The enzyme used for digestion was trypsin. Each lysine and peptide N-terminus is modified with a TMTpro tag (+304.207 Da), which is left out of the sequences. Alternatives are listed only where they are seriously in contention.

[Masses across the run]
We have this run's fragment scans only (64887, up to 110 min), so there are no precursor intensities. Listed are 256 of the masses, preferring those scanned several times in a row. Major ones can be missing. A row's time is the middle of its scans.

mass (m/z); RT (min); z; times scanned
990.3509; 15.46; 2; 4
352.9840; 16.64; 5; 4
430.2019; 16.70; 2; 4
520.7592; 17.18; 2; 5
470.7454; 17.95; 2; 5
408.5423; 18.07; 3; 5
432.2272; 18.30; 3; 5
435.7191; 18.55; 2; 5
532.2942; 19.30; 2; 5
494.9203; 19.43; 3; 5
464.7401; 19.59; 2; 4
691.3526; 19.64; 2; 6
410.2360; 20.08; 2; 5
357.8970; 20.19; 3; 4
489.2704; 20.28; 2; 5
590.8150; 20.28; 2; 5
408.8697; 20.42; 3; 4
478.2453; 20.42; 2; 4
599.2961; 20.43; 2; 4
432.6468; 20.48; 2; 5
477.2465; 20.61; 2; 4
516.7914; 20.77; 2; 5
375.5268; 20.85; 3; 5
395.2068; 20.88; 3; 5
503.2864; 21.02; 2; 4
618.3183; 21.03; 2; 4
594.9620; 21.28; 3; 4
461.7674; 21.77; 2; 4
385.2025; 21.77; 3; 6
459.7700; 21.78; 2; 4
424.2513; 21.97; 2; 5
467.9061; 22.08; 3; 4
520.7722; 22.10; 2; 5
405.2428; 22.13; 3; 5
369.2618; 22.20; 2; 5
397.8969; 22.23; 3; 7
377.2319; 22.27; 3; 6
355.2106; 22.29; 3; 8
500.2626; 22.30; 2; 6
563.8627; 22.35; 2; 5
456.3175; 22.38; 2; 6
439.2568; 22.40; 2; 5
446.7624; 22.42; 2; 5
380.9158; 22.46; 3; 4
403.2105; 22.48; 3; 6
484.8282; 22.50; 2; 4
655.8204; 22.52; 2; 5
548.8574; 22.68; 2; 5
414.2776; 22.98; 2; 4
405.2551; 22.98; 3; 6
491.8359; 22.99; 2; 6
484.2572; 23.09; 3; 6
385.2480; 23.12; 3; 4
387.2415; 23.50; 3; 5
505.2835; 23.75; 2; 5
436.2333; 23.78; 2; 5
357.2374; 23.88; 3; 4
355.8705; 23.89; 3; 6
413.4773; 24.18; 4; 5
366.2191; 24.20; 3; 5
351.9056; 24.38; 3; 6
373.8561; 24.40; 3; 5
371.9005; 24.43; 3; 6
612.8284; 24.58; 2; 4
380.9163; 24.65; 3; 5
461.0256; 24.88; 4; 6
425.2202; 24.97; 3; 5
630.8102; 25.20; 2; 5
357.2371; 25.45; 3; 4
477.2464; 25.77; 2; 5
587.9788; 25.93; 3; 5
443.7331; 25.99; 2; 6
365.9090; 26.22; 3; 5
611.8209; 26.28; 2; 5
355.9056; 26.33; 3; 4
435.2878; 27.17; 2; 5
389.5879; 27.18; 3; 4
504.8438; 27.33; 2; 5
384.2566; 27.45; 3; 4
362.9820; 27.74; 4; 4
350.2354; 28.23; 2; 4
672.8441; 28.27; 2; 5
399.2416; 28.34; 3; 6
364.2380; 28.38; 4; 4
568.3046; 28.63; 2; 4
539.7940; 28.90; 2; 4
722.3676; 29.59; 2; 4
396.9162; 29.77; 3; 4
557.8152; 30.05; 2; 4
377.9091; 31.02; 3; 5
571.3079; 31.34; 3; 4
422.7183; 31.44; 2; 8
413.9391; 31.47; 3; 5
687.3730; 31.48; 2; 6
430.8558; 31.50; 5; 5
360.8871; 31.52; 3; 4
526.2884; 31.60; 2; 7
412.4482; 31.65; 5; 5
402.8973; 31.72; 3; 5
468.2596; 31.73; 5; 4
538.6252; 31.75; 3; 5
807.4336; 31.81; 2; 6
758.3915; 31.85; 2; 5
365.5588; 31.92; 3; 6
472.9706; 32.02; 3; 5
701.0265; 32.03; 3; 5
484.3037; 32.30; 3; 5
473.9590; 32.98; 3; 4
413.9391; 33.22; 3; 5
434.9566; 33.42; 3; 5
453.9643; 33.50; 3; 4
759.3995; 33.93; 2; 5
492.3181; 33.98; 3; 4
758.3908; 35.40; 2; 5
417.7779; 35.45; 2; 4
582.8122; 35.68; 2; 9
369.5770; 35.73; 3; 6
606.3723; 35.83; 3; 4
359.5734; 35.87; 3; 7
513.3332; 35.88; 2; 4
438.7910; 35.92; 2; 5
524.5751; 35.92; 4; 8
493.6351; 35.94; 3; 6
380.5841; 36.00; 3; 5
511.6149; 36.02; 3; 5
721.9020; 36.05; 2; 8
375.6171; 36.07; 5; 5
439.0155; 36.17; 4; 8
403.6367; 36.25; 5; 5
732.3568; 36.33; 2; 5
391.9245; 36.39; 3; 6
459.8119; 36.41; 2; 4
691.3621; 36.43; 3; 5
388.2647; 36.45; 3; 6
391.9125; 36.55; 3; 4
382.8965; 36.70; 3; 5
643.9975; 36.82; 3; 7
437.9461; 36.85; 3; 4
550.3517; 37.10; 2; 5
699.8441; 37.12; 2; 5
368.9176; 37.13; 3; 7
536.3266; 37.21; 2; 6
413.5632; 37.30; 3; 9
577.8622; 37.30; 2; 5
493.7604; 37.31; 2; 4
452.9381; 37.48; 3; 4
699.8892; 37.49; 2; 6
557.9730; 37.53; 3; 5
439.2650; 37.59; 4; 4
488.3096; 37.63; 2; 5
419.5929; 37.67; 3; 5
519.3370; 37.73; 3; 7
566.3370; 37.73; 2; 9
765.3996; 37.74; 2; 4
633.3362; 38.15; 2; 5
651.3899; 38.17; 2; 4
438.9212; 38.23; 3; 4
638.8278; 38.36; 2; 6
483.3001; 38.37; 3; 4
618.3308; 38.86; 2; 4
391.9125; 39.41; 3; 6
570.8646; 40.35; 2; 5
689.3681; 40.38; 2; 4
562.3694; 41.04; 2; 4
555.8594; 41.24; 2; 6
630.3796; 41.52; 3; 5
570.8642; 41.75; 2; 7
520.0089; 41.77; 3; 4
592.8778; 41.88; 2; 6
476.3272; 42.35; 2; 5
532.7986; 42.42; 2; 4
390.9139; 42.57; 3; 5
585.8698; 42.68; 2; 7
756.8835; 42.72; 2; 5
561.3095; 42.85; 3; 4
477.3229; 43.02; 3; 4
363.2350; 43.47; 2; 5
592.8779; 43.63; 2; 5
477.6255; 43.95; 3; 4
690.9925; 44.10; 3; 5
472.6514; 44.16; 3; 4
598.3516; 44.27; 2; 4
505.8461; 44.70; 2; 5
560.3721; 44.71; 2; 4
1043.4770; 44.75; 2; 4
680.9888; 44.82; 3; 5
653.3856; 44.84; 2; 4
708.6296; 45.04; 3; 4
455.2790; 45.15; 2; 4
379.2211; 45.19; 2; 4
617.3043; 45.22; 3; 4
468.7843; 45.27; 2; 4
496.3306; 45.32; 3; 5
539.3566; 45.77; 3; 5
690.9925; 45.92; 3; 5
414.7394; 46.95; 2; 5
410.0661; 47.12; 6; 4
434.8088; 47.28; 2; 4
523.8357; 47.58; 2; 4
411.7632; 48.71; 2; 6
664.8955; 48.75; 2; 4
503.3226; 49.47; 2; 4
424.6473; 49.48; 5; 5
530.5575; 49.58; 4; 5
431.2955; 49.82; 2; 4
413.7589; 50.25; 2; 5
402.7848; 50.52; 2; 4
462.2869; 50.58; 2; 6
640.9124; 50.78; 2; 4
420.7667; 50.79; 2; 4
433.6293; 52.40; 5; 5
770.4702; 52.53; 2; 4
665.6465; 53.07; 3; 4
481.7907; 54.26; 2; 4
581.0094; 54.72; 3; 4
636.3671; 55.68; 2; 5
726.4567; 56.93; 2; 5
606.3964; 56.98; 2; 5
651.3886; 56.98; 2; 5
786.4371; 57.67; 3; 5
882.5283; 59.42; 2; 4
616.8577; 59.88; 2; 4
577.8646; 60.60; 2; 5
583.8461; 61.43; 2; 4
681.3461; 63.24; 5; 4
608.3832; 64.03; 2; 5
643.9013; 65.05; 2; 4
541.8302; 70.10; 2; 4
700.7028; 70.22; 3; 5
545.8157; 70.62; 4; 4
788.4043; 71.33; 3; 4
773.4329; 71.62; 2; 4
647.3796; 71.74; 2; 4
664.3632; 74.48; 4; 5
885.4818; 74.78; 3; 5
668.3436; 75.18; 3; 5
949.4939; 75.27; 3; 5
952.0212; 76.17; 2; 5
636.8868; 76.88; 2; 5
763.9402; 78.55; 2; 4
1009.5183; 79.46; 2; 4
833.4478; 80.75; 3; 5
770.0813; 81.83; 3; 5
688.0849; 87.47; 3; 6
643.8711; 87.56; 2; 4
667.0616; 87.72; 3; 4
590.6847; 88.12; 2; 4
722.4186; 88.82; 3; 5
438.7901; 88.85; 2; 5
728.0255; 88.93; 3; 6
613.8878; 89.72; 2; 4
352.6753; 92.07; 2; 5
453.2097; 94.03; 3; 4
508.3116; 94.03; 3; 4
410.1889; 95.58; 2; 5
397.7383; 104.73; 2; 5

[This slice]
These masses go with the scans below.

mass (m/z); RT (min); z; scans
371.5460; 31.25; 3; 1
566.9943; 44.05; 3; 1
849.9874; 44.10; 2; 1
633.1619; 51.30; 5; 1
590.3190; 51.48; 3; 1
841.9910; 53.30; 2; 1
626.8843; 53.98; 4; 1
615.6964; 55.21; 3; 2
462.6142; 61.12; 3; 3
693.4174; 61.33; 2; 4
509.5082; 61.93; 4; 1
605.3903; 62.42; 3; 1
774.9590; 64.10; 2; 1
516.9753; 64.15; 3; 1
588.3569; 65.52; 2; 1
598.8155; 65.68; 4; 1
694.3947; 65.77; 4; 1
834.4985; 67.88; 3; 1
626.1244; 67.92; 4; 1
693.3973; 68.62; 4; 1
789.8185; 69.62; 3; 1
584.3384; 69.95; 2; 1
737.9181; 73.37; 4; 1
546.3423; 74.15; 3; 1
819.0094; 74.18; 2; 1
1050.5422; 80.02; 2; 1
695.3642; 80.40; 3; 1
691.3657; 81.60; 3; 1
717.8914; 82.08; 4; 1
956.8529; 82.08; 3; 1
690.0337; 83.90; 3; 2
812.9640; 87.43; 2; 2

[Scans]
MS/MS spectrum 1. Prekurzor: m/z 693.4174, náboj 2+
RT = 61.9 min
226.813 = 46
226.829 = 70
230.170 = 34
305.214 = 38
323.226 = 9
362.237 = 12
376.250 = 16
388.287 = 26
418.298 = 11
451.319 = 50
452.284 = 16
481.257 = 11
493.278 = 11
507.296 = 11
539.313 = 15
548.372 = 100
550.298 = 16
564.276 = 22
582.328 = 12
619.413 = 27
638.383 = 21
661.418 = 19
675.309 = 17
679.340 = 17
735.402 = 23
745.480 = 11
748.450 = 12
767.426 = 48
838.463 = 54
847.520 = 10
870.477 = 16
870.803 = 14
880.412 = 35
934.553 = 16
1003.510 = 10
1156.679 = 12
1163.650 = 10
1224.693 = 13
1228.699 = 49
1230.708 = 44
First choice: FSVEAPK - 0.99
Marked peaks: [(305.21, "cleaved tag"), (451.32, "y1"), (452.28, "b1"), (539.31, "b2"), (548.37, "y2"), (619.41, "y3"), (638.38, "b3"), (748.45, "y4"), (767.43, "b4"), (838.46, "b5"), (847.52, "y5"), (934.55, "y6")]

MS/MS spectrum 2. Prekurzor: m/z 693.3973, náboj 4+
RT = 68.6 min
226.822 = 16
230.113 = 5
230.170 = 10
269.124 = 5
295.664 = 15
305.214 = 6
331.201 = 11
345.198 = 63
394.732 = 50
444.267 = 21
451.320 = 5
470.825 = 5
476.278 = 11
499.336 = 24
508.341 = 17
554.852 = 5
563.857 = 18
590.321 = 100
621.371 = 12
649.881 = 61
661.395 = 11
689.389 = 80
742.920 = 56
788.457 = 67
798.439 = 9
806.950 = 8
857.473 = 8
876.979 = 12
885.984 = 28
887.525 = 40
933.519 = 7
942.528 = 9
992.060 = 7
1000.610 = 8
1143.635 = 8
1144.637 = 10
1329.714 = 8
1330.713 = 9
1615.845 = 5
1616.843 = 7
First choice: GNNVVVLGTQWGDEGKGK - 0.99
Marked peaks: [(230.11, "internal TQ"), (305.21, "cleaved tag"), (451.32, "y1"), (470.83, "y3++"), (476.28, "b2"), (499.34, "y4++"), (508.34, "y2"), (554.85, "y5-H2O++"), (563.86, "y5++"), (590.32, "b3"), (621.37, "y6++"), (649.88, "y7++"), (661.40, "a4"), (689.39, "b4"), (742.92, "y8++"), (788.46, "b5"), (798.44, "y9-NH3++"), (806.95, "y9++"), (857.47, "y10++"), (876.98, "y11-H2O++"), (885.98, "y11++"), (887.53, "b6"), (933.52, "y12-H2O++"), (942.53, "y12++"), (992.06, "y13++"), (1000.61, "b7")]

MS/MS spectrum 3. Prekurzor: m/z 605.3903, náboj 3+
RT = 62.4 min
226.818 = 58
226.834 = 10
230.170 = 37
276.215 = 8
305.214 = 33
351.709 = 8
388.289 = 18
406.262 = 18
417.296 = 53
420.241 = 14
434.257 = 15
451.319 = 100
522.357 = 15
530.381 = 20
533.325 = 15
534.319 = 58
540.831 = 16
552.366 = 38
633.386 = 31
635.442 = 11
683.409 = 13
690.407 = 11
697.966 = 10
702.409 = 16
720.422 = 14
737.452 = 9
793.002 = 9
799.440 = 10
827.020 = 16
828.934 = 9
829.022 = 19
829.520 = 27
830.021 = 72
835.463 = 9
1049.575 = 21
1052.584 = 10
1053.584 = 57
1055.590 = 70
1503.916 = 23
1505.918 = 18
First choice: DVKEVLAK - 0.85
Marked peaks: [(305.21, "cleaved tag"), (420.24, "b1"), (451.32, "y1"), (522.36, "y2"), (540.83, "b4++"), (635.44, "y3"), (697.97, "y7++")]

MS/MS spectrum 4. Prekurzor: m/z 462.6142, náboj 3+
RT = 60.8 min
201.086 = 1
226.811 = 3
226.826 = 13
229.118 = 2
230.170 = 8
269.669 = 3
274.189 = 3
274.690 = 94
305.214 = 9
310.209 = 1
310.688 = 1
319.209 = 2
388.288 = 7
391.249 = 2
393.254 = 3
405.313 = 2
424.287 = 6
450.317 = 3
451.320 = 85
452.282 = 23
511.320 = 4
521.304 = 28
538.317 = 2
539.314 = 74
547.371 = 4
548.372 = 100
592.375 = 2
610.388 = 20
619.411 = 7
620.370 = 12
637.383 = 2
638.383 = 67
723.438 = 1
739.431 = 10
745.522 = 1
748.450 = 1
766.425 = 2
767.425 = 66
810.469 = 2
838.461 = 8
The same neutral mass as scan 1, in a different charge state. Recurring here: that scan's b2, b3, b4, b5, y1, y2, y3 and y4.
First choice: FSVEAPK - 0.99
Marked peaks: [(201.09, "internal EA"), (229.12, "internal VE"), (274.69, "y2++"), (305.21, "cleaved tag"), (310.21, "y3++"), (424.29, "a1"), (451.32, "y1"), (452.28, "b1"), (511.32, "a2"), (521.30, "b2-H2O"), (539.31, "b2"), (548.37, "y2"), (610.39, "a3"), (619.41, "y3"), (620.37, "b3-H2O"), (638.38, "b3"), (739.43, "a4"), (748.45, "y4"), (767.43, "b4"), (810.47, "a5"), (838.46, "b5")]

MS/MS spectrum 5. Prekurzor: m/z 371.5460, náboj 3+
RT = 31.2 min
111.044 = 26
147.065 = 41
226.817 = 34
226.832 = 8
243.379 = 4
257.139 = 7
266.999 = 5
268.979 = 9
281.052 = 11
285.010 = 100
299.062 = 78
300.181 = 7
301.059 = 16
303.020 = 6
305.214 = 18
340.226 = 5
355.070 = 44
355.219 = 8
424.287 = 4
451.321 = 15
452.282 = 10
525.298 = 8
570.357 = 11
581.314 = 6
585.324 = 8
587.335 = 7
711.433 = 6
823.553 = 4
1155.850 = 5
First choice: unknown

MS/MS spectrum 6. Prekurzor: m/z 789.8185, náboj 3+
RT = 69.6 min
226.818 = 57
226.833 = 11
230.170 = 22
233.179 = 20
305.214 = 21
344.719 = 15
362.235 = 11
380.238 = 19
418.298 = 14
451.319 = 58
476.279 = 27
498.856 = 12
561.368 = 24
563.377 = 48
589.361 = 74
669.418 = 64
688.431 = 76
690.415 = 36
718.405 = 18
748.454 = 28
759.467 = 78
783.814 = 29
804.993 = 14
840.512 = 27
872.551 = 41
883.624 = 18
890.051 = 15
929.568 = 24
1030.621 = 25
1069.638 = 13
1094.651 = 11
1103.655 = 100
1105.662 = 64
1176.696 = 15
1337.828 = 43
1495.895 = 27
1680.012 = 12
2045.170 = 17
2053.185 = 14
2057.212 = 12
First choice: GNIVALGTPDELKK - 0.99
Marked peaks: [(305.21, "cleaved tag"), (362.24, "b1"), (451.32, "y1"), (476.28, "b2"), (498.86, "y3++"), (561.37, "a3"), (563.38, "y4++"), (589.36, "b3"), (669.42, "y6++"), (688.43, "b4"), (748.45, "y8++"), (759.47, "b5"), (783.81, "p-H2O+++"), (804.99, "y9++"), (840.51, "y10++"), (872.55, "b6"), (883.62, "y2"), (890.05, "y11++"), (929.57, "b7"), (1030.62, "b8"), (1337.83, "y6"), (1495.90, "y8"), (1680.01, "y10")]

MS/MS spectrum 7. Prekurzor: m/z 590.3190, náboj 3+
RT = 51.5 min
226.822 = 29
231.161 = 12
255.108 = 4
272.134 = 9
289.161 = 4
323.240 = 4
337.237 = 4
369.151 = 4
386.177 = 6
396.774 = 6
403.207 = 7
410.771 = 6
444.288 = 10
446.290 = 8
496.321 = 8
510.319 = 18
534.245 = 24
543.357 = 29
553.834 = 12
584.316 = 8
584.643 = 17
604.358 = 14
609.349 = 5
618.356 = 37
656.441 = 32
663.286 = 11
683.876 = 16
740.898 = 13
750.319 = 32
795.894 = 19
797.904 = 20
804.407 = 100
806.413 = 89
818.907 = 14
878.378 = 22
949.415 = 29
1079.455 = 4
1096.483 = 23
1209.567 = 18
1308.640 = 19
First choice: RVLFAQSEMNNR - 0.99
Marked peaks: [(231.16, "b1++"), (272.13, "y2-NH3"), (289.16, "y2"), (337.24, "b3++"), (386.18, "y3-NH3"), (403.21, "y3"), (410.77, "b4++"), (446.29, "b5++"), (510.32, "b6++"), (534.25, "y4"), (543.36, "b2-NH3"), (553.83, "b7++"), (584.32, "p-H2O+++"), (584.64, "p-NH3+++"), (609.35, "b8-H2O++"), (618.36, "b8++"), (656.44, "b3-NH3"), (663.29, "y5"), (683.88, "b9++"), (740.90, "b10++"), (750.32, "y6"), (878.38, "y7"), (949.42, "y8"), (1079.46, "y9-NH3"), (1096.48, "y9"), (1209.57, "y10"), (1308.64, "y11")]

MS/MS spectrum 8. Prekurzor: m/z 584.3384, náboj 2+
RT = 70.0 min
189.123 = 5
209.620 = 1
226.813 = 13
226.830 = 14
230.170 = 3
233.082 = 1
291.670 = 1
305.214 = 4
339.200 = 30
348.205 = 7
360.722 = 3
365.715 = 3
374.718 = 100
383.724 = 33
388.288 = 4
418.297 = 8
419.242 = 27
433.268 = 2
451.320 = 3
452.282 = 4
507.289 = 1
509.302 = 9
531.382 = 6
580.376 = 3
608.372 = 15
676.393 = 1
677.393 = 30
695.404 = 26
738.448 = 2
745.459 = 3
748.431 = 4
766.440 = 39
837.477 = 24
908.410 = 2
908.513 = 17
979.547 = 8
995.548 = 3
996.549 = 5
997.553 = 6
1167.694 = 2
First choice: FGVSAAAAVA - 0.99
Marked peaks: [(189.12, "y2"), (305.21, "cleaved tag"), (452.28, "b1"), (509.30, "b2"), (580.38, "a3"), (608.37, "b3"), (677.39, "b4-H2O"), (695.40, "b4"), (738.45, "a5"), (748.43, "b5-H2O"), (766.44, "b5"), (837.48, "b6"), (908.51, "b7"), (979.55, "b8")]

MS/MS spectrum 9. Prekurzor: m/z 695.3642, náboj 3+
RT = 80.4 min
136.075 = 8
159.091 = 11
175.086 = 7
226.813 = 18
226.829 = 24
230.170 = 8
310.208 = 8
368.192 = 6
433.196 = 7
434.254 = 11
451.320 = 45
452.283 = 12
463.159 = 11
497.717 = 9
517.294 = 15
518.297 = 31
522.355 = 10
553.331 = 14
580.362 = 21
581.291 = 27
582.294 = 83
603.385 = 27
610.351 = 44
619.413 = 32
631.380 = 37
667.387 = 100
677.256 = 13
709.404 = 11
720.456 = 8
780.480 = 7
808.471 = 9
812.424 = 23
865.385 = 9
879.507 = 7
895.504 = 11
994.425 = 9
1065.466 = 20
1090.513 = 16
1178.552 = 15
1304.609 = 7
First choice: FTGW[Oxidation]YDVDLSEK - 0.90
Marked peaks: [(136.08, "imm. Y"), (159.09, "imm. W"), (451.32, "y1"), (452.28, "b1"), (553.33, "b2"), (580.36, "y2"), (610.35, "b3"), (667.39, "y3"), (780.48, "y4"), (812.42, "b4"), (895.50, "y5"), (1090.51, "b6"), (1304.61, "b8")]

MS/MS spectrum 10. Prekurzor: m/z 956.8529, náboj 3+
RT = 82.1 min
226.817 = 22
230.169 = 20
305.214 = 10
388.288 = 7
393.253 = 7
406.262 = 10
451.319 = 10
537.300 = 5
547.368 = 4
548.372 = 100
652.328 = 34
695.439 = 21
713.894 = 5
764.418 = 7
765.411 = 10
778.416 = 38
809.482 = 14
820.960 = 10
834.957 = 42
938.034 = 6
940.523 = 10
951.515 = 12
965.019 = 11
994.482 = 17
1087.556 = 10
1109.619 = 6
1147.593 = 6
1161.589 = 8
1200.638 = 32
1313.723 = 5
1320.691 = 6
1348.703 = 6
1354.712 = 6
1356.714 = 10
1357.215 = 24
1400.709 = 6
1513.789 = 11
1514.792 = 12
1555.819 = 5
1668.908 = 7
First choice: TMDIGGDKELPYMNFPK - 0.99
Marked peaks: [(305.21, "cleaved tag"), (406.26, "b1"), (451.32, "y1"), (537.30, "b2"), (548.37, "y2"), (652.33, "b3"), (695.44, "y3"), (713.89, "b8++"), (765.41, "b4"), (778.42, "b9++"), (809.48, "y4"), (834.96, "b10++"), (938.03, "y10++"), (940.52, "y5"), (965.02, "b12++"), (994.48, "b7"), (1087.56, "b14++"), (1200.64, "y7"), (1313.72, "y8"), (1555.82, "b9"), (1668.91, "b10")]

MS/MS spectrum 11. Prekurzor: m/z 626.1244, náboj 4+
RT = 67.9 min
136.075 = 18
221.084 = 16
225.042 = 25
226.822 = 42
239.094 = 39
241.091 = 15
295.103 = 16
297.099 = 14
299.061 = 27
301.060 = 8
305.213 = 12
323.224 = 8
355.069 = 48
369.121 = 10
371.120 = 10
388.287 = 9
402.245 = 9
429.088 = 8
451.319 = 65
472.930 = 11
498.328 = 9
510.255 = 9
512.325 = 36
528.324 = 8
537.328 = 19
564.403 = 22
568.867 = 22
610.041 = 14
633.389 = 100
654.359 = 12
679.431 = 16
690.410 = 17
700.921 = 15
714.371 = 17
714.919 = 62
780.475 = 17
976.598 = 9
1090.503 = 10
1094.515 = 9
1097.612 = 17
First choice: KTGQIEYPPVTDLK - 0.99
Marked peaks: [(136.08, "imm. Y"), (305.21, "cleaved tag"), (451.32, "y1"), (510.26, "internal PPVTD"), (512.33, "b4++"), (528.32, "y7-H2O++"), (537.33, "y7++"), (564.40, "y2"), (568.87, "b5++"), (633.39, "b6++"), (679.43, "y3"), (714.92, "b7++"), (780.48, "y4"), (976.60, "y6")]

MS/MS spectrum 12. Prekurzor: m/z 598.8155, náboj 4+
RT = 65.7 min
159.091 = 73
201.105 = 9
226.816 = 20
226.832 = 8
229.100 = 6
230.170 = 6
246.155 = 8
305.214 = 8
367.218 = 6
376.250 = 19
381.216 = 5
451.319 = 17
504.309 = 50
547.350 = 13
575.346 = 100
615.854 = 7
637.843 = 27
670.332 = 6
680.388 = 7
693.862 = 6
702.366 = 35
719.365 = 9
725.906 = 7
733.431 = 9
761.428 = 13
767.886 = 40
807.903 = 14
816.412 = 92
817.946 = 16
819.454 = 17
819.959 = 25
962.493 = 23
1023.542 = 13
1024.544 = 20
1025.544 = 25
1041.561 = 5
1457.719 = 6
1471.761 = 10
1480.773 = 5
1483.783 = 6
First choice: AQAWPMEGVRPPAWQAHR - 0.90
Marked peaks: [(159.09, "imm. W"), (201.11, "internal PM-CO"), (229.10, "internal PM"), (305.21, "cleaved tag"), (376.25, "b1"), (504.31, "b2"), (547.35, "a3"), (575.35, "b3"), (637.84, "y11++"), (670.33, "internal PMEGVR"), (702.37, "y12++"), (733.43, "a4"), (761.43, "b4"), (767.89, "y13++"), (807.90, "y14-NH3++"), (816.41, "y14++"), (962.49, "y8")]

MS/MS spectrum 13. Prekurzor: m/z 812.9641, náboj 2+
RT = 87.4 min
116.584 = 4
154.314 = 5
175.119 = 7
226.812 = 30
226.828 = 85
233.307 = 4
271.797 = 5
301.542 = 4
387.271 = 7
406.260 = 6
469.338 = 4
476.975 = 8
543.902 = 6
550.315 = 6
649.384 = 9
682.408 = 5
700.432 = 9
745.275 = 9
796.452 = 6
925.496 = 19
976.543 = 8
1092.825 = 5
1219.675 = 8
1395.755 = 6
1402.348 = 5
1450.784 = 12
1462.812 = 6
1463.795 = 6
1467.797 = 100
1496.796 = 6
First choice: TGSVFEIAEVLR - 0.99
Marked peaks: [(175.12, "y1"), (387.27, "y3"), (406.26, "b1"), (550.32, "b3"), (649.38, "b4"), (700.43, "y6"), (796.45, "b5"), (925.50, "b6"), (976.54, "y8"), (1219.68, "y11")]

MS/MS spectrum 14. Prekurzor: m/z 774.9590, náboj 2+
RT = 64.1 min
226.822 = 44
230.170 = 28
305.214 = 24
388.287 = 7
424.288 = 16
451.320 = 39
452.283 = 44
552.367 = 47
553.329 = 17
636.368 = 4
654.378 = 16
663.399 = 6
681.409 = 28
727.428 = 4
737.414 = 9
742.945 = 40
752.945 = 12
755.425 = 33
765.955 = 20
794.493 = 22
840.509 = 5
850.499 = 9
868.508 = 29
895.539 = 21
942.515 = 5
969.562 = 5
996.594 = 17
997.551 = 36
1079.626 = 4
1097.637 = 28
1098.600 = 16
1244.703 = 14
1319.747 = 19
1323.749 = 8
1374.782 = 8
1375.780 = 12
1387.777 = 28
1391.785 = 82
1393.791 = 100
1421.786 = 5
First choice: FTTTLETK - 0.99
Marked peaks: [(305.21, "cleaved tag"), (424.29, "a1"), (451.32, "y1"), (452.28, "b1"), (552.37, "y2"), (553.33, "b2"), (636.37, "b3-H2O"), (654.38, "b3"), (663.40, "y3-H2O"), (681.41, "y3"), (727.43, "a4"), (737.41, "b4-H2O"), (755.43, "b4"), (765.96, "p-H2O++"), (794.49, "y4"), (840.51, "a5"), (850.50, "b5-H2O"), (868.51, "b5"), (895.54, "y5"), (969.56, "a6"), (996.59, "y6"), (997.55, "b6"), (1079.63, "y7-H2O"), (1097.64, "y7"), (1098.60, "b7")]

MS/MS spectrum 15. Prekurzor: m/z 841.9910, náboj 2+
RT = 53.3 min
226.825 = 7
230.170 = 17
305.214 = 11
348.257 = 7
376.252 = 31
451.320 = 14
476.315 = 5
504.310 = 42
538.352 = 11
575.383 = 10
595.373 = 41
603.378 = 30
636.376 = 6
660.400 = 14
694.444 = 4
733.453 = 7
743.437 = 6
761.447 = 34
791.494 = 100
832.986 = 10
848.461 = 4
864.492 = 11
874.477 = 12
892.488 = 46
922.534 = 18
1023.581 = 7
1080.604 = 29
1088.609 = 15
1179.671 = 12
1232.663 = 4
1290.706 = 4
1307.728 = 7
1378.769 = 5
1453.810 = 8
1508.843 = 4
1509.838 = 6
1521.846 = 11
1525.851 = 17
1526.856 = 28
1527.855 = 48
First choice: AQVGTMPVGSK - 0.99
Marked peaks: [(305.21, "cleaved tag"), (348.26, "a1"), (376.25, "b1"), (451.32, "y1"), (476.32, "a2"), (504.31, "b2"), (538.35, "y2"), (575.38, "a3"), (595.37, "y3"), (603.38, "b3"), (660.40, "b4"), (694.44, "y4"), (733.45, "a5"), (743.44, "b5-H2O"), (761.45, "b5"), (791.49, "y5"), (832.99, "p-H2O++"), (864.49, "a6"), (874.48, "b6-H2O"), (892.49, "b6"), (922.53, "y6"), (1023.58, "y7"), (1080.60, "y8"), (1088.61, "b8"), (1179.67, "y9"), (1232.66, "b10"), (1290.71, "y10-NH3"), (1307.73, "y10")]

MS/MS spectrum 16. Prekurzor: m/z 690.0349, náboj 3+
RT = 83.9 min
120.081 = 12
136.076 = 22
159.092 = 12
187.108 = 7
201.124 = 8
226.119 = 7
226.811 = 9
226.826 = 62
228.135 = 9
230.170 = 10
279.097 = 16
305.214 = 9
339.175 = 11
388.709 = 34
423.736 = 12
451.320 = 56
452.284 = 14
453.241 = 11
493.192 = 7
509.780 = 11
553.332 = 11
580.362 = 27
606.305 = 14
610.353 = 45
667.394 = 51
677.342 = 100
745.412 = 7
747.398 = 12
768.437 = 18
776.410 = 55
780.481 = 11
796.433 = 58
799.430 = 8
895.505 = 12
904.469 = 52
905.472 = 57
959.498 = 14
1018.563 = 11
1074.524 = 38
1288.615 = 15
Relative to scan 9, this peptide measures about 15.99 Da lighter. The peaks in common include that scan's b1, b2, b3, y1, y2, y3, y4 and y5. Shifted by that mass: that scan's b4 to 796.43, b6 to 1074.52, b8 to 1288.62.
First choice: FTGWYDVDLSEK - 0.99
Marked peaks: [(120.08, "imm. F"), (136.08, "imm. Y"), (159.09, "imm. W"), (201.12, "internal LS"), (279.10, "internal YD"), (305.21, "cleaved tag"), (451.32, "y1"), (452.28, "b1"), (493.19, "internal YDVD"), (553.33, "b2"), (580.36, "y2"), (610.35, "b3"), (667.39, "y3"), (768.44, "a4"), (780.48, "y4"), (796.43, "b4"), (895.51, "y5"), (959.50, "b5"), (1074.52, "b6"), (1288.62, "b8")]

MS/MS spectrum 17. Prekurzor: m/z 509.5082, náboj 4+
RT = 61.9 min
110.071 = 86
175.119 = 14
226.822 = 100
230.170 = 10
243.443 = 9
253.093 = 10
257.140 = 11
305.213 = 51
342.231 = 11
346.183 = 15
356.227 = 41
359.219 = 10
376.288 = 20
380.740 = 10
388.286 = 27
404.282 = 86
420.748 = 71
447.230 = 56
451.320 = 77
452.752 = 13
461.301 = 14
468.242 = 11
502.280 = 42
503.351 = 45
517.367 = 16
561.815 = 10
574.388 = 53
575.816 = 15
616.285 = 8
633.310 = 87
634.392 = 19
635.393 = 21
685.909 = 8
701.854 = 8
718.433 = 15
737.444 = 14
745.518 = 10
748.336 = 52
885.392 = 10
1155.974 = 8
First choice: VIGHEYFHN[Deamidated]WTGNR - 0.99
Marked peaks: [(110.07, "imm. H"), (175.12, "y1"), (253.09, "internal HN[Deamidated]"), (305.21, "cleaved tag"), (346.18, "y3"), (356.23, "b4++"), (376.29, "a1"), (404.28, "b1"), (420.75, "b5++"), (447.23, "y4"), (468.24, "b9+++"), (502.28, "b6++"), (517.37, "b2"), (574.39, "b3"), (575.82, "b7++"), (616.29, "y5-NH3"), (633.31, "y5"), (701.85, "b9++"), (748.34, "y6"), (885.39, "y7")]

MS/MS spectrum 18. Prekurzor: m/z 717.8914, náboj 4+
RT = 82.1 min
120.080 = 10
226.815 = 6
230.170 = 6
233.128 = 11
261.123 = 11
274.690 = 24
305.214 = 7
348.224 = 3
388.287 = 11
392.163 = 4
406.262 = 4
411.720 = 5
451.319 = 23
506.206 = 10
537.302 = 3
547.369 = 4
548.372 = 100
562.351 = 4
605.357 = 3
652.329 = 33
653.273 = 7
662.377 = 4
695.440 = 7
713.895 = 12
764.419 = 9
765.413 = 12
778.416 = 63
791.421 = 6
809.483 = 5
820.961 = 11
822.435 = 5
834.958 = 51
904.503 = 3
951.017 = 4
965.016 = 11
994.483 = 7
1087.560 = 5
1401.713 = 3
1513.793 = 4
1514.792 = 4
Same neutral mass as scan 10, at another charge and at about the same time. The peaks in common include that scan's b9++, b10++, b12++, b14++, y1, y2, y3 and y4.
First choice: TMDIGGDKELPYMNFPK - 0.99
Marked peaks: [(120.08, "imm. F"), (233.13, "internal PY-CO"), (261.12, "internal PY"), (274.69, "y2++"), (305.21, "cleaved tag"), (348.22, "y3++"), (392.16, "internal PYM"), (406.26, "b1"), (451.32, "y1"), (506.21, "internal PYMN"), (537.30, "b2"), (548.37, "y2"), (562.35, "internal KE"), (605.36, "internal GDK"), (652.33, "b3"), (653.27, "internal PYMNF"), (662.38, "internal GGDK"), (695.44, "y3"), (713.90, "b8++"), (765.41, "b4"), (778.42, "b9++"), (809.48, "y4"), (822.44, "b5"), (834.96, "b10++"), (965.02, "b12++"), (994.48, "b7"), (1087.56, "b14++")]

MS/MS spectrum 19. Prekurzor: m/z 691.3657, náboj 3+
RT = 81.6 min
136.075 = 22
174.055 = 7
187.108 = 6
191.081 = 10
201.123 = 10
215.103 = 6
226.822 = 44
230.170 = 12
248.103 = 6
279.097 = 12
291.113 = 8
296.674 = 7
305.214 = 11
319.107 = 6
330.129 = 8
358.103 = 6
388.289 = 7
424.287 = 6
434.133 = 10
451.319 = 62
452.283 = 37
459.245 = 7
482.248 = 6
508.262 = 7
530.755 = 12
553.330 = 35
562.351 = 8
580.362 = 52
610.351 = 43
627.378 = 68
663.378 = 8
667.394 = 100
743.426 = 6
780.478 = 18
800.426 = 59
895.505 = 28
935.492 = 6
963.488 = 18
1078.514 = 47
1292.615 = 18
Relative to scan 16, the neutral mass is about 3.99 Da heavier. Recurring here: that scan's b1, b2, b3, y1, y2, y3, y4 and y5. Shifted by that mass: that scan's b4 to 800.43, b5 to 963.49, b6 to 1078.51, b8 to 1292.62.
First choice: FTGW[Trp->Kynurenin]YDVDLSEK - 0.90
Marked peaks: [(136.08, "imm. Y"), (187.11, "internal DV-CO"), (201.12, "internal LS"), (215.10, "internal DV"), (248.10, "internal GW[Trp->Kynurenin]"), (279.10, "internal YD"), (305.21, "cleaved tag"), (330.13, "internal DVD"), (424.29, "a1"), (451.32, "y1"), (452.28, "b1"), (553.33, "b2"), (562.35, "y2-H2O"), (580.36, "y2"), (610.35, "b3"), (667.39, "y3"), (780.48, "y4"), (800.43, "b4"), (895.51, "y5"), (935.49, "a5"), (963.49, "b5"), (1078.51, "b6"), (1292.62, "b8")]

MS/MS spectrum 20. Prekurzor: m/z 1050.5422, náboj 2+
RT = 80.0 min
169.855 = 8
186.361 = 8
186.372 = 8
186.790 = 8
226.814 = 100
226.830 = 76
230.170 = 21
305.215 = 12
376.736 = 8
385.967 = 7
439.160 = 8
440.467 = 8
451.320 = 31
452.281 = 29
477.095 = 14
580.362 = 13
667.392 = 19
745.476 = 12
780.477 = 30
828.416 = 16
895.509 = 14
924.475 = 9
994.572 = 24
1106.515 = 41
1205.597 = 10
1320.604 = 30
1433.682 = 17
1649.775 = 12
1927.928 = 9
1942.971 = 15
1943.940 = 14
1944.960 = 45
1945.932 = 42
Relative to scan 16, the neutral mass is about 31.99 Da heavier. Shared peaks include that scan's b1, y1, y2, y3, y4 and y5. Shifted by that mass: that scan's b4 to 828.42, b6 to 1106.52, b8 to 1320.60.
First choice: FTGW[Dioxidation]YDVDLSEK - 0.85
Marked peaks: [(305.22, "cleaved tag"), (439.16, "internal GW[Dioxidation]Y"), (451.32, "y1"), (452.28, "b1"), (580.36, "y2"), (667.39, "y3"), (780.48, "y4"), (828.42, "b4"), (895.51, "y5"), (994.57, "y6"), (1106.52, "b6"), (1205.60, "b7"), (1320.60, "b8"), (1433.68, "b9"), (1649.78, "b11")]

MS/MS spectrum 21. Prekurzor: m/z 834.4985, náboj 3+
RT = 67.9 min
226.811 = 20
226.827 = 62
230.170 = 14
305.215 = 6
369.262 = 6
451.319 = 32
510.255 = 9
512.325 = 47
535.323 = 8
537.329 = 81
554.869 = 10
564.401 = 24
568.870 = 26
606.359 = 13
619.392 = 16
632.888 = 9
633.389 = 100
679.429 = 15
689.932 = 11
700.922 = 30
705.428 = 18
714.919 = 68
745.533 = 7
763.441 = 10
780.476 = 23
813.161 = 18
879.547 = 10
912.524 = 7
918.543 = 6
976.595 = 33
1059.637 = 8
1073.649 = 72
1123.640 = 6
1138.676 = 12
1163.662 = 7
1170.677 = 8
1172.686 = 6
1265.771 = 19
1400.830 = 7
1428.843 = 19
Same neutral mass as scan 11, at another charge and at about the same time. Recurring here: scan 11's b6++, b7++, y1, y2, y3, y4, y6 and y7++.
First choice: KTGQIEYPPVTDLK - 0.99
Marked peaks: [(305.22, "cleaved tag"), (369.26, "b1++"), (451.32, "y1"), (510.26, "internal PPVTD"), (512.33, "b4++"), (537.33, "y7++"), (564.40, "y2"), (568.87, "b5++"), (633.39, "b6++"), (679.43, "y3"), (714.92, "b7++"), (763.44, "b8++"), (780.48, "y4"), (879.55, "y5"), (976.60, "y6"), (1073.65, "y7"), (1265.77, "b6"), (1400.83, "a7"), (1428.84, "b7")]

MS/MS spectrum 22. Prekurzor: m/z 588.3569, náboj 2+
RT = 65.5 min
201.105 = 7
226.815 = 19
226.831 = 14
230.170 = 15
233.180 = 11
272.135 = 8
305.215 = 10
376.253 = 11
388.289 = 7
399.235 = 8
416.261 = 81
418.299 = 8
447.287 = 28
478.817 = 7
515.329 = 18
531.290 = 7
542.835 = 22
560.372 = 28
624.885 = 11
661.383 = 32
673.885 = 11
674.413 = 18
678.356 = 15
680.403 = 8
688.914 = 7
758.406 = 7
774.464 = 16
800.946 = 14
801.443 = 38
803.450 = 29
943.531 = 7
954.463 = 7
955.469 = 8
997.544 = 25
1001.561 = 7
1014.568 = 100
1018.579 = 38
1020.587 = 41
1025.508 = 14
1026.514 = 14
First choice: LNEILNR - 0.80
Marked peaks: [(272.14, "y2-NH3"), (305.22, "cleaved tag"), (418.30, "b1"), (515.33, "y4"), (661.38, "b3"), (758.41, "y6"), (774.46, "b4")]

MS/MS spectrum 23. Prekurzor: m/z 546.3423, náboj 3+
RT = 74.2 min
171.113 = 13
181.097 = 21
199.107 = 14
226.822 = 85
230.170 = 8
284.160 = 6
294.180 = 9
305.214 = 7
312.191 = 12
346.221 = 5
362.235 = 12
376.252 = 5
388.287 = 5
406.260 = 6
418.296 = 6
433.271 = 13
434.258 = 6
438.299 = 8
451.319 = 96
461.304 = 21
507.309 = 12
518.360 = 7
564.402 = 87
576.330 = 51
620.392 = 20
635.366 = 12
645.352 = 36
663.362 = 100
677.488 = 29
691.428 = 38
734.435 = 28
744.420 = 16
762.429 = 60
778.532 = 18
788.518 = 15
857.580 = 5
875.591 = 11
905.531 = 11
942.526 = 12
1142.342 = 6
First choice: GVDSVPTLLK - 0.99
Marked peaks: [(171.11, "internal PT-CO"), (181.10, "internal PT-H2O"), (199.11, "internal PT"), (284.16, "internal SVP"), (294.18, "internal PTL-H2O"), (305.21, "cleaved tag"), (312.19, "internal PTL"), (362.24, "b1"), (438.30, "y5++"), (451.32, "y1"), (461.30, "b2"), (564.40, "y2"), (576.33, "b3"), (635.37, "a4"), (645.35, "b4-H2O"), (663.36, "b4"), (677.49, "y3"), (734.44, "a5"), (744.42, "b5-H2O"), (762.43, "b5"), (778.53, "y4"), (857.58, "y5-H2O"), (875.59, "y5"), (942.53, "b7-H2O")]

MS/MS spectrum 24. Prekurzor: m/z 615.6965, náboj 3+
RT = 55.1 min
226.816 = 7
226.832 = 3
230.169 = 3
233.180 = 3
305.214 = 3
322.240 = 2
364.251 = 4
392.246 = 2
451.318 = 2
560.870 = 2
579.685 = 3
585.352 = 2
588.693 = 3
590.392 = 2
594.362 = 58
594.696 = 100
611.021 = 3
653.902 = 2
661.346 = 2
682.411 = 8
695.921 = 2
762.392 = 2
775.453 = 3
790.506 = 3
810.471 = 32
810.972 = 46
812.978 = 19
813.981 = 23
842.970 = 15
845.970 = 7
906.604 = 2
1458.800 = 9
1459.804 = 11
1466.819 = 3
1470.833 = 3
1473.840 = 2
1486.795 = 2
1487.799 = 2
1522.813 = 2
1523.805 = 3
First choice: SM[Oxidation]GETLVSLKR - 0.90
Marked peaks: [(305.21, "cleaved tag"), (364.25, "a1"), (392.25, "b1"), (560.87, "y7++"), (590.39, "y2-NH3"), (594.36, "p-CH4SO+++"), (594.70, "p-CH4SO+++ 13C"), (653.90, "y9++"), (661.35, "b4-CH4SO"), (762.39, "b5-CH4SO"), (790.51, "y4-NH3"), (906.60, "y5")]

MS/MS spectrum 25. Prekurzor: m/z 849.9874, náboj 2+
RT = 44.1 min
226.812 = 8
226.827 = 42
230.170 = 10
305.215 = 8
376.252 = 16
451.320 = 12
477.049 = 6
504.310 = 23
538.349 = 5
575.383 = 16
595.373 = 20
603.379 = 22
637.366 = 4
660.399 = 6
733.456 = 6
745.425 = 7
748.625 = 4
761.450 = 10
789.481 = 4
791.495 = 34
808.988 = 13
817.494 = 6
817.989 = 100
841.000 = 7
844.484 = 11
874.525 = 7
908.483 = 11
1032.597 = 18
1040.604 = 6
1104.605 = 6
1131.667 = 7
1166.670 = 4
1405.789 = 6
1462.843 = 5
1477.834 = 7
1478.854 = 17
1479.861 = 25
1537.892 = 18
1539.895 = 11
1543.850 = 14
Against scan 15, this peptide measures about 15.99 Da heavier. Recurring here: that scan's b2, b3, b4, b5, y1, y2, y3 and y5. Moved by the same mass: scan 15's b6 to 908.48, b8 to 1104.61.
First choice: AQVGTM[Oxidation]PVGSK - 0.99
Marked peaks: [(305.22, "cleaved tag"), (376.25, "b1"), (451.32, "y1"), (504.31, "b2"), (538.35, "y2"), (575.38, "a3"), (595.37, "y3"), (603.38, "b3"), (660.40, "b4"), (733.46, "a5"), (761.45, "b5"), (791.50, "y5"), (817.99, "p-CH4SO++"), (844.48, "b6-CH4SO"), (908.48, "b6"), (1032.60, "y8-CH4SO"), (1040.60, "b8-CH4SO"), (1104.61, "b8"), (1131.67, "y9-CH4SO")]

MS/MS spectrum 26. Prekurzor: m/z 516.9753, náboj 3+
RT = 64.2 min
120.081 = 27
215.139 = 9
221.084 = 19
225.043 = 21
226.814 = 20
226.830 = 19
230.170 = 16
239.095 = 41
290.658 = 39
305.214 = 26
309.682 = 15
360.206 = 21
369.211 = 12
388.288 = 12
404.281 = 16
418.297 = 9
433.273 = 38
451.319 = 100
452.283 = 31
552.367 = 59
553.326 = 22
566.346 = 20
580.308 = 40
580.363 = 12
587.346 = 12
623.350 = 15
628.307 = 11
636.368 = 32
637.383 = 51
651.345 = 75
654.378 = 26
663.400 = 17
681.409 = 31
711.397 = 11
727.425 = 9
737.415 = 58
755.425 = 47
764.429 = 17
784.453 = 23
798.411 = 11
The same neutral mass as scan 14, at another charge and at about the same time. Recurring here: scan 14's b1, b2, b3, b4, y1, y2 and y3.
First choice: FTTTLETK - 0.99
Marked peaks: [(120.08, "imm. F"), (215.14, "internal TL"), (305.21, "cleaved tag"), (451.32, "y1"), (452.28, "b1"), (552.37, "y2"), (553.33, "b2"), (636.37, "b3-H2O"), (654.38, "b3"), (663.40, "y3-H2O"), (681.41, "y3"), (737.42, "b4-H2O"), (755.43, "b4")]

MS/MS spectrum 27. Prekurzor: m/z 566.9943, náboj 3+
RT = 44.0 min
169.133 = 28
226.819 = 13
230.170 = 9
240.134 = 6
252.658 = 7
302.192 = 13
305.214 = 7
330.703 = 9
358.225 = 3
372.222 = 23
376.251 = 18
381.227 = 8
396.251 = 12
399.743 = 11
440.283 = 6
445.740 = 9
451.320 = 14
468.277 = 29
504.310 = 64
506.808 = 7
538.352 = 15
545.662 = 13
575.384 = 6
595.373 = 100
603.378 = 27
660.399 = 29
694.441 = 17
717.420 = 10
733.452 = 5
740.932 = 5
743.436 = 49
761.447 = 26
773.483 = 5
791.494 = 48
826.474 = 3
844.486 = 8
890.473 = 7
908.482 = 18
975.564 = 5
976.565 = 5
Same neutral mass as scan 25, in a different charge state and at about the same time. Shared peaks include scan 25's b3, b4, b5, b6, y1, y2, y3 and y5.
First choice: AQVGTM[Oxidation]PVGSK - 0.99
Marked peaks: [(305.21, "cleaved tag"), (376.25, "b1"), (396.25, "y5++"), (451.32, "y1"), (504.31, "b2"), (538.35, "y2"), (545.66, "p-CH4SO+++"), (575.38, "a3"), (595.37, "y3"), (603.38, "b3"), (660.40, "b4"), (694.44, "y4"), (733.45, "a5"), (743.44, "b5-H2O"), (761.45, "b5"), (773.48, "y5-H2O"), (791.49, "y5"), (844.49, "b6-CH4SO"), (890.47, "b6-H2O"), (908.48, "b6")]

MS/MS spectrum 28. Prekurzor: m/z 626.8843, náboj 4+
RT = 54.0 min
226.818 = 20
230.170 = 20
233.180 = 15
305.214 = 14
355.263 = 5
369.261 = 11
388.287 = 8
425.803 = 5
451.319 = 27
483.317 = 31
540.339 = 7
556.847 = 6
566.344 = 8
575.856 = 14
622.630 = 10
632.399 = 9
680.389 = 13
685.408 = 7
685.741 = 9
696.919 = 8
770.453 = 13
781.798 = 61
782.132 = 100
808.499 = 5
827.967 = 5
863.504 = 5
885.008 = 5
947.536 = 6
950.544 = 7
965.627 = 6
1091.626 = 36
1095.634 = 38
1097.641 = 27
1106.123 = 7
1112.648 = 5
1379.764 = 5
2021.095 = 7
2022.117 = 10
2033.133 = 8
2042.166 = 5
First choice: KIDNALEKNDK - 0.99
Marked peaks: [(305.21, "cleaved tag"), (369.26, "b1++"), (425.80, "b2++"), (451.32, "y1"), (483.32, "b3++"), (540.34, "b4++"), (556.85, "y4++"), (566.34, "y2"), (575.86, "b5++"), (622.63, "p-NH3++++"), (632.40, "b6++"), (680.39, "y3"), (685.41, "b10+++"), (685.74, "b10+++ 13C"), (696.92, "b7++"), (770.45, "y8++"), (827.97, "y9++"), (965.63, "b3")]

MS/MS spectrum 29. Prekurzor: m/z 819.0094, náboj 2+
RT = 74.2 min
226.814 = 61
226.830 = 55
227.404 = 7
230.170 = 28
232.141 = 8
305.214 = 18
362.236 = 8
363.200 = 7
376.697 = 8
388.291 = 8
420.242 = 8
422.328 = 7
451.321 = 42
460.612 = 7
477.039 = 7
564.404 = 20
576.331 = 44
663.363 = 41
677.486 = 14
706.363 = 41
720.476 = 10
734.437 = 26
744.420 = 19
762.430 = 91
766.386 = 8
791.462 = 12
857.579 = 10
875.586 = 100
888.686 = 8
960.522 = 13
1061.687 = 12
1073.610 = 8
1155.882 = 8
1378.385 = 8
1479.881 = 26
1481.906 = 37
Same neutral mass as scan 23, in a different charge state and at about the same time. Shared peaks include that scan's b1, b3, b4, b5, y1, y2, y3 and y5.
First choice: GVDSVPTLLK - 0.99
Marked peaks: [(305.21, "cleaved tag"), (362.24, "b1"), (451.32, "y1"), (564.40, "y2"), (576.33, "b3"), (663.36, "b4"), (677.49, "y3"), (734.44, "a5"), (744.42, "b5-H2O"), (762.43, "b5"), (857.58, "y5-H2O"), (875.59, "y5"), (960.52, "b7"), (1061.69, "y7"), (1073.61, "b8")]

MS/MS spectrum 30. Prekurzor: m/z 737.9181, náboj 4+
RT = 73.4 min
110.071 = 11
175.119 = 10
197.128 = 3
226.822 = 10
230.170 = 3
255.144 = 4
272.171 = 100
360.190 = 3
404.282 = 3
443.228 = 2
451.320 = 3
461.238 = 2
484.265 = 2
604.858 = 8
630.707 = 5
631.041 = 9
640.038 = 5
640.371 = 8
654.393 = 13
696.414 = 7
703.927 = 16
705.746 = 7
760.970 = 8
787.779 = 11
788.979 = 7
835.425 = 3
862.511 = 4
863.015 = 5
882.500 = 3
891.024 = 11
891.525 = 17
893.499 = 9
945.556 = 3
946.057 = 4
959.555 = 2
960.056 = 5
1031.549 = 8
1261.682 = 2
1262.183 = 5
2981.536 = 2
First choice: VENKEVVIGFGHPVYTIADPR - 0.99
Marked peaks: [(110.07, "imm. H"), (175.12, "y1"), (197.13, "internal PV"), (255.14, "y2-NH3"), (272.17, "y2"), (360.19, "internal PVY"), (404.28, "b1"), (461.24, "internal PVYT"), (604.86, "b5++"), (640.04, "b12+++"), (640.37, "b12+++ 13C"), (654.39, "b6++"), (703.93, "b7++"), (788.98, "b9++"), (835.43, "y7"), (862.51, "b10++"), (863.02, "b10++ 13C"), (891.02, "b11++"), (891.53, "b11++ 13C"), (959.56, "b12++"), (960.06, "b12++ 13C"), (1031.55, "y9")]

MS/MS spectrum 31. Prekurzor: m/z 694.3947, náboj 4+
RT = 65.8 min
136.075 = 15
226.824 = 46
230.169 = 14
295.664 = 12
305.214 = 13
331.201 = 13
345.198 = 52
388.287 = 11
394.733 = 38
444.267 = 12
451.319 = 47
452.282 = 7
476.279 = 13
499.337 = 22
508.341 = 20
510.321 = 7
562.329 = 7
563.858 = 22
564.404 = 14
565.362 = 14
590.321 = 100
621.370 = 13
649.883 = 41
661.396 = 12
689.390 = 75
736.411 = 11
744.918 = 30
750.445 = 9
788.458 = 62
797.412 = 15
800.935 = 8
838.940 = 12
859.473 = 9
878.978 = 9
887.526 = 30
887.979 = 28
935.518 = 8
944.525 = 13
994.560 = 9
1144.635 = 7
Compared with scan 2, the neutral mass is about 3.99 Da heavier. Shared peaks include scan 2's b5, b6, y1, y2, y4++, y5++, y6++ and y7++. Shifted by that mass, divided by the ion's charge: scan 2's y8++ to 744.92, y10++ to 859.47, y11++ to 887.98, y12++ to 944.53.
First choice: GNNVVVLGTQW[Trp->Kynurenin]GDEGKGK - 0.90
Marked peaks: [(305.21, "cleaved tag"), (451.32, "y1"), (476.28, "b2"), (499.34, "y4++"), (508.34, "y2"), (562.33, "a3"), (563.86, "y5++"), (590.32, "b3"), (621.37, "y6++"), (649.88, "y7++"), (661.40, "a4"), (689.39, "b4"), (736.41, "y8-NH3++"), (744.92, "y8++"), (788.46, "b5"), (859.47, "y10++"), (878.98, "y11-H2O++"), (887.53, "b6"), (887.98, "y11++"), (935.52, "y12-H2O++"), (944.53, "y12++")]

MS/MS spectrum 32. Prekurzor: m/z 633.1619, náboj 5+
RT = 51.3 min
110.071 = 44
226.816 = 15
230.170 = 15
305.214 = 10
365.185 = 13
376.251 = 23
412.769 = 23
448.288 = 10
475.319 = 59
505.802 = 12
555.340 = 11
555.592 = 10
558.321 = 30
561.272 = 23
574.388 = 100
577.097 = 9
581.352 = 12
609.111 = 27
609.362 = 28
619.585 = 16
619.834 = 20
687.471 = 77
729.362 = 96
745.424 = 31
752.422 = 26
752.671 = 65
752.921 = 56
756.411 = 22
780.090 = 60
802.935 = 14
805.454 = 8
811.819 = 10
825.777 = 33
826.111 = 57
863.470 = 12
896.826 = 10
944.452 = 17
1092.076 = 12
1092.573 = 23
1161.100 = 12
First choice: AVVIHADKDDLKSQPAGNSGAR - 0.99
Marked peaks: [(110.07, "imm. H"), (305.21, "cleaved tag"), (365.19, "y8++"), (376.25, "b1"), (412.77, "b5++"), (448.29, "b6++"), (475.32, "b2"), (505.80, "b7++"), (558.32, "b10+++"), (561.27, "y6"), (574.39, "b3"), (687.47, "b4"), (729.36, "y8"), (745.42, "y12++"), (756.41, "y16+++"), (780.09, "y17+++"), (802.94, "y13++"), (811.82, "b14+++"), (825.78, "y18+++"), (826.11, "y18+++ 13C"), (863.47, "y19+++"), (944.45, "y10")]

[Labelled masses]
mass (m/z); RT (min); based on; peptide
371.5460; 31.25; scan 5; not assigned
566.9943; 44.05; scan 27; AQVGTM[Oxidation]PVGSK
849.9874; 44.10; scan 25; AQVGTM[Oxidation]PVGSK
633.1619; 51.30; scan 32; AVVIHADKDDLKSQPAGNSGAR
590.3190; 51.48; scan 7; RVLFAQSEMNNR
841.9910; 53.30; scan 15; AQVGTMPVGSK
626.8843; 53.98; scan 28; KIDNALEKNDK
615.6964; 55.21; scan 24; SM[Oxidation]GETLVSLKR
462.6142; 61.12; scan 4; FSVEAPK
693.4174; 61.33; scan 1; FSVEAPK
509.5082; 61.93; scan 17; VIGHEYFHN[Deamidated]WTGNR
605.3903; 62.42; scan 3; DVKEVLAK
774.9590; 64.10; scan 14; FTTTLETK
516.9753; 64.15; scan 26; FTTTLETK
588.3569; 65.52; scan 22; LNEILNR (uncertain)
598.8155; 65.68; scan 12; AQAWPMEGVRPPAWQAHR
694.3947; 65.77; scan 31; GNNVVVLGTQW[Trp->Kynurenin]GDEGKGK
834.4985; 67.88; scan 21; KTGQIEYPPVTDLK
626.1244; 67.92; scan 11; KTGQIEYPPVTDLK
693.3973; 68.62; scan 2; GNNVVVLGTQWGDEGKGK
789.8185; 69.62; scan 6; GNIVALGTPDELKK
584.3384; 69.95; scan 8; FGVSAAAAVA
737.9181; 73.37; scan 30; VENKEVVIGFGHPVYTIADPR
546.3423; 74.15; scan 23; GVDSVPTLLK
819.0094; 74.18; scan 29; GVDSVPTLLK
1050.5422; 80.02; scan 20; FTGW[Dioxidation]YDVDLSEK
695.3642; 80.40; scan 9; FTGW[Oxidation]YDVDLSEK
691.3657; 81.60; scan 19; FTGW[Trp->Kynurenin]YDVDLSEK
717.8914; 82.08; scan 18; TMDIGGDKELPYMNFPK
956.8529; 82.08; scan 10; TMDIGGDKELPYMNFPK
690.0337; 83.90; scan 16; FTGWYDVDLSEK
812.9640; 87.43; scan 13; TGSVFEIAEVLR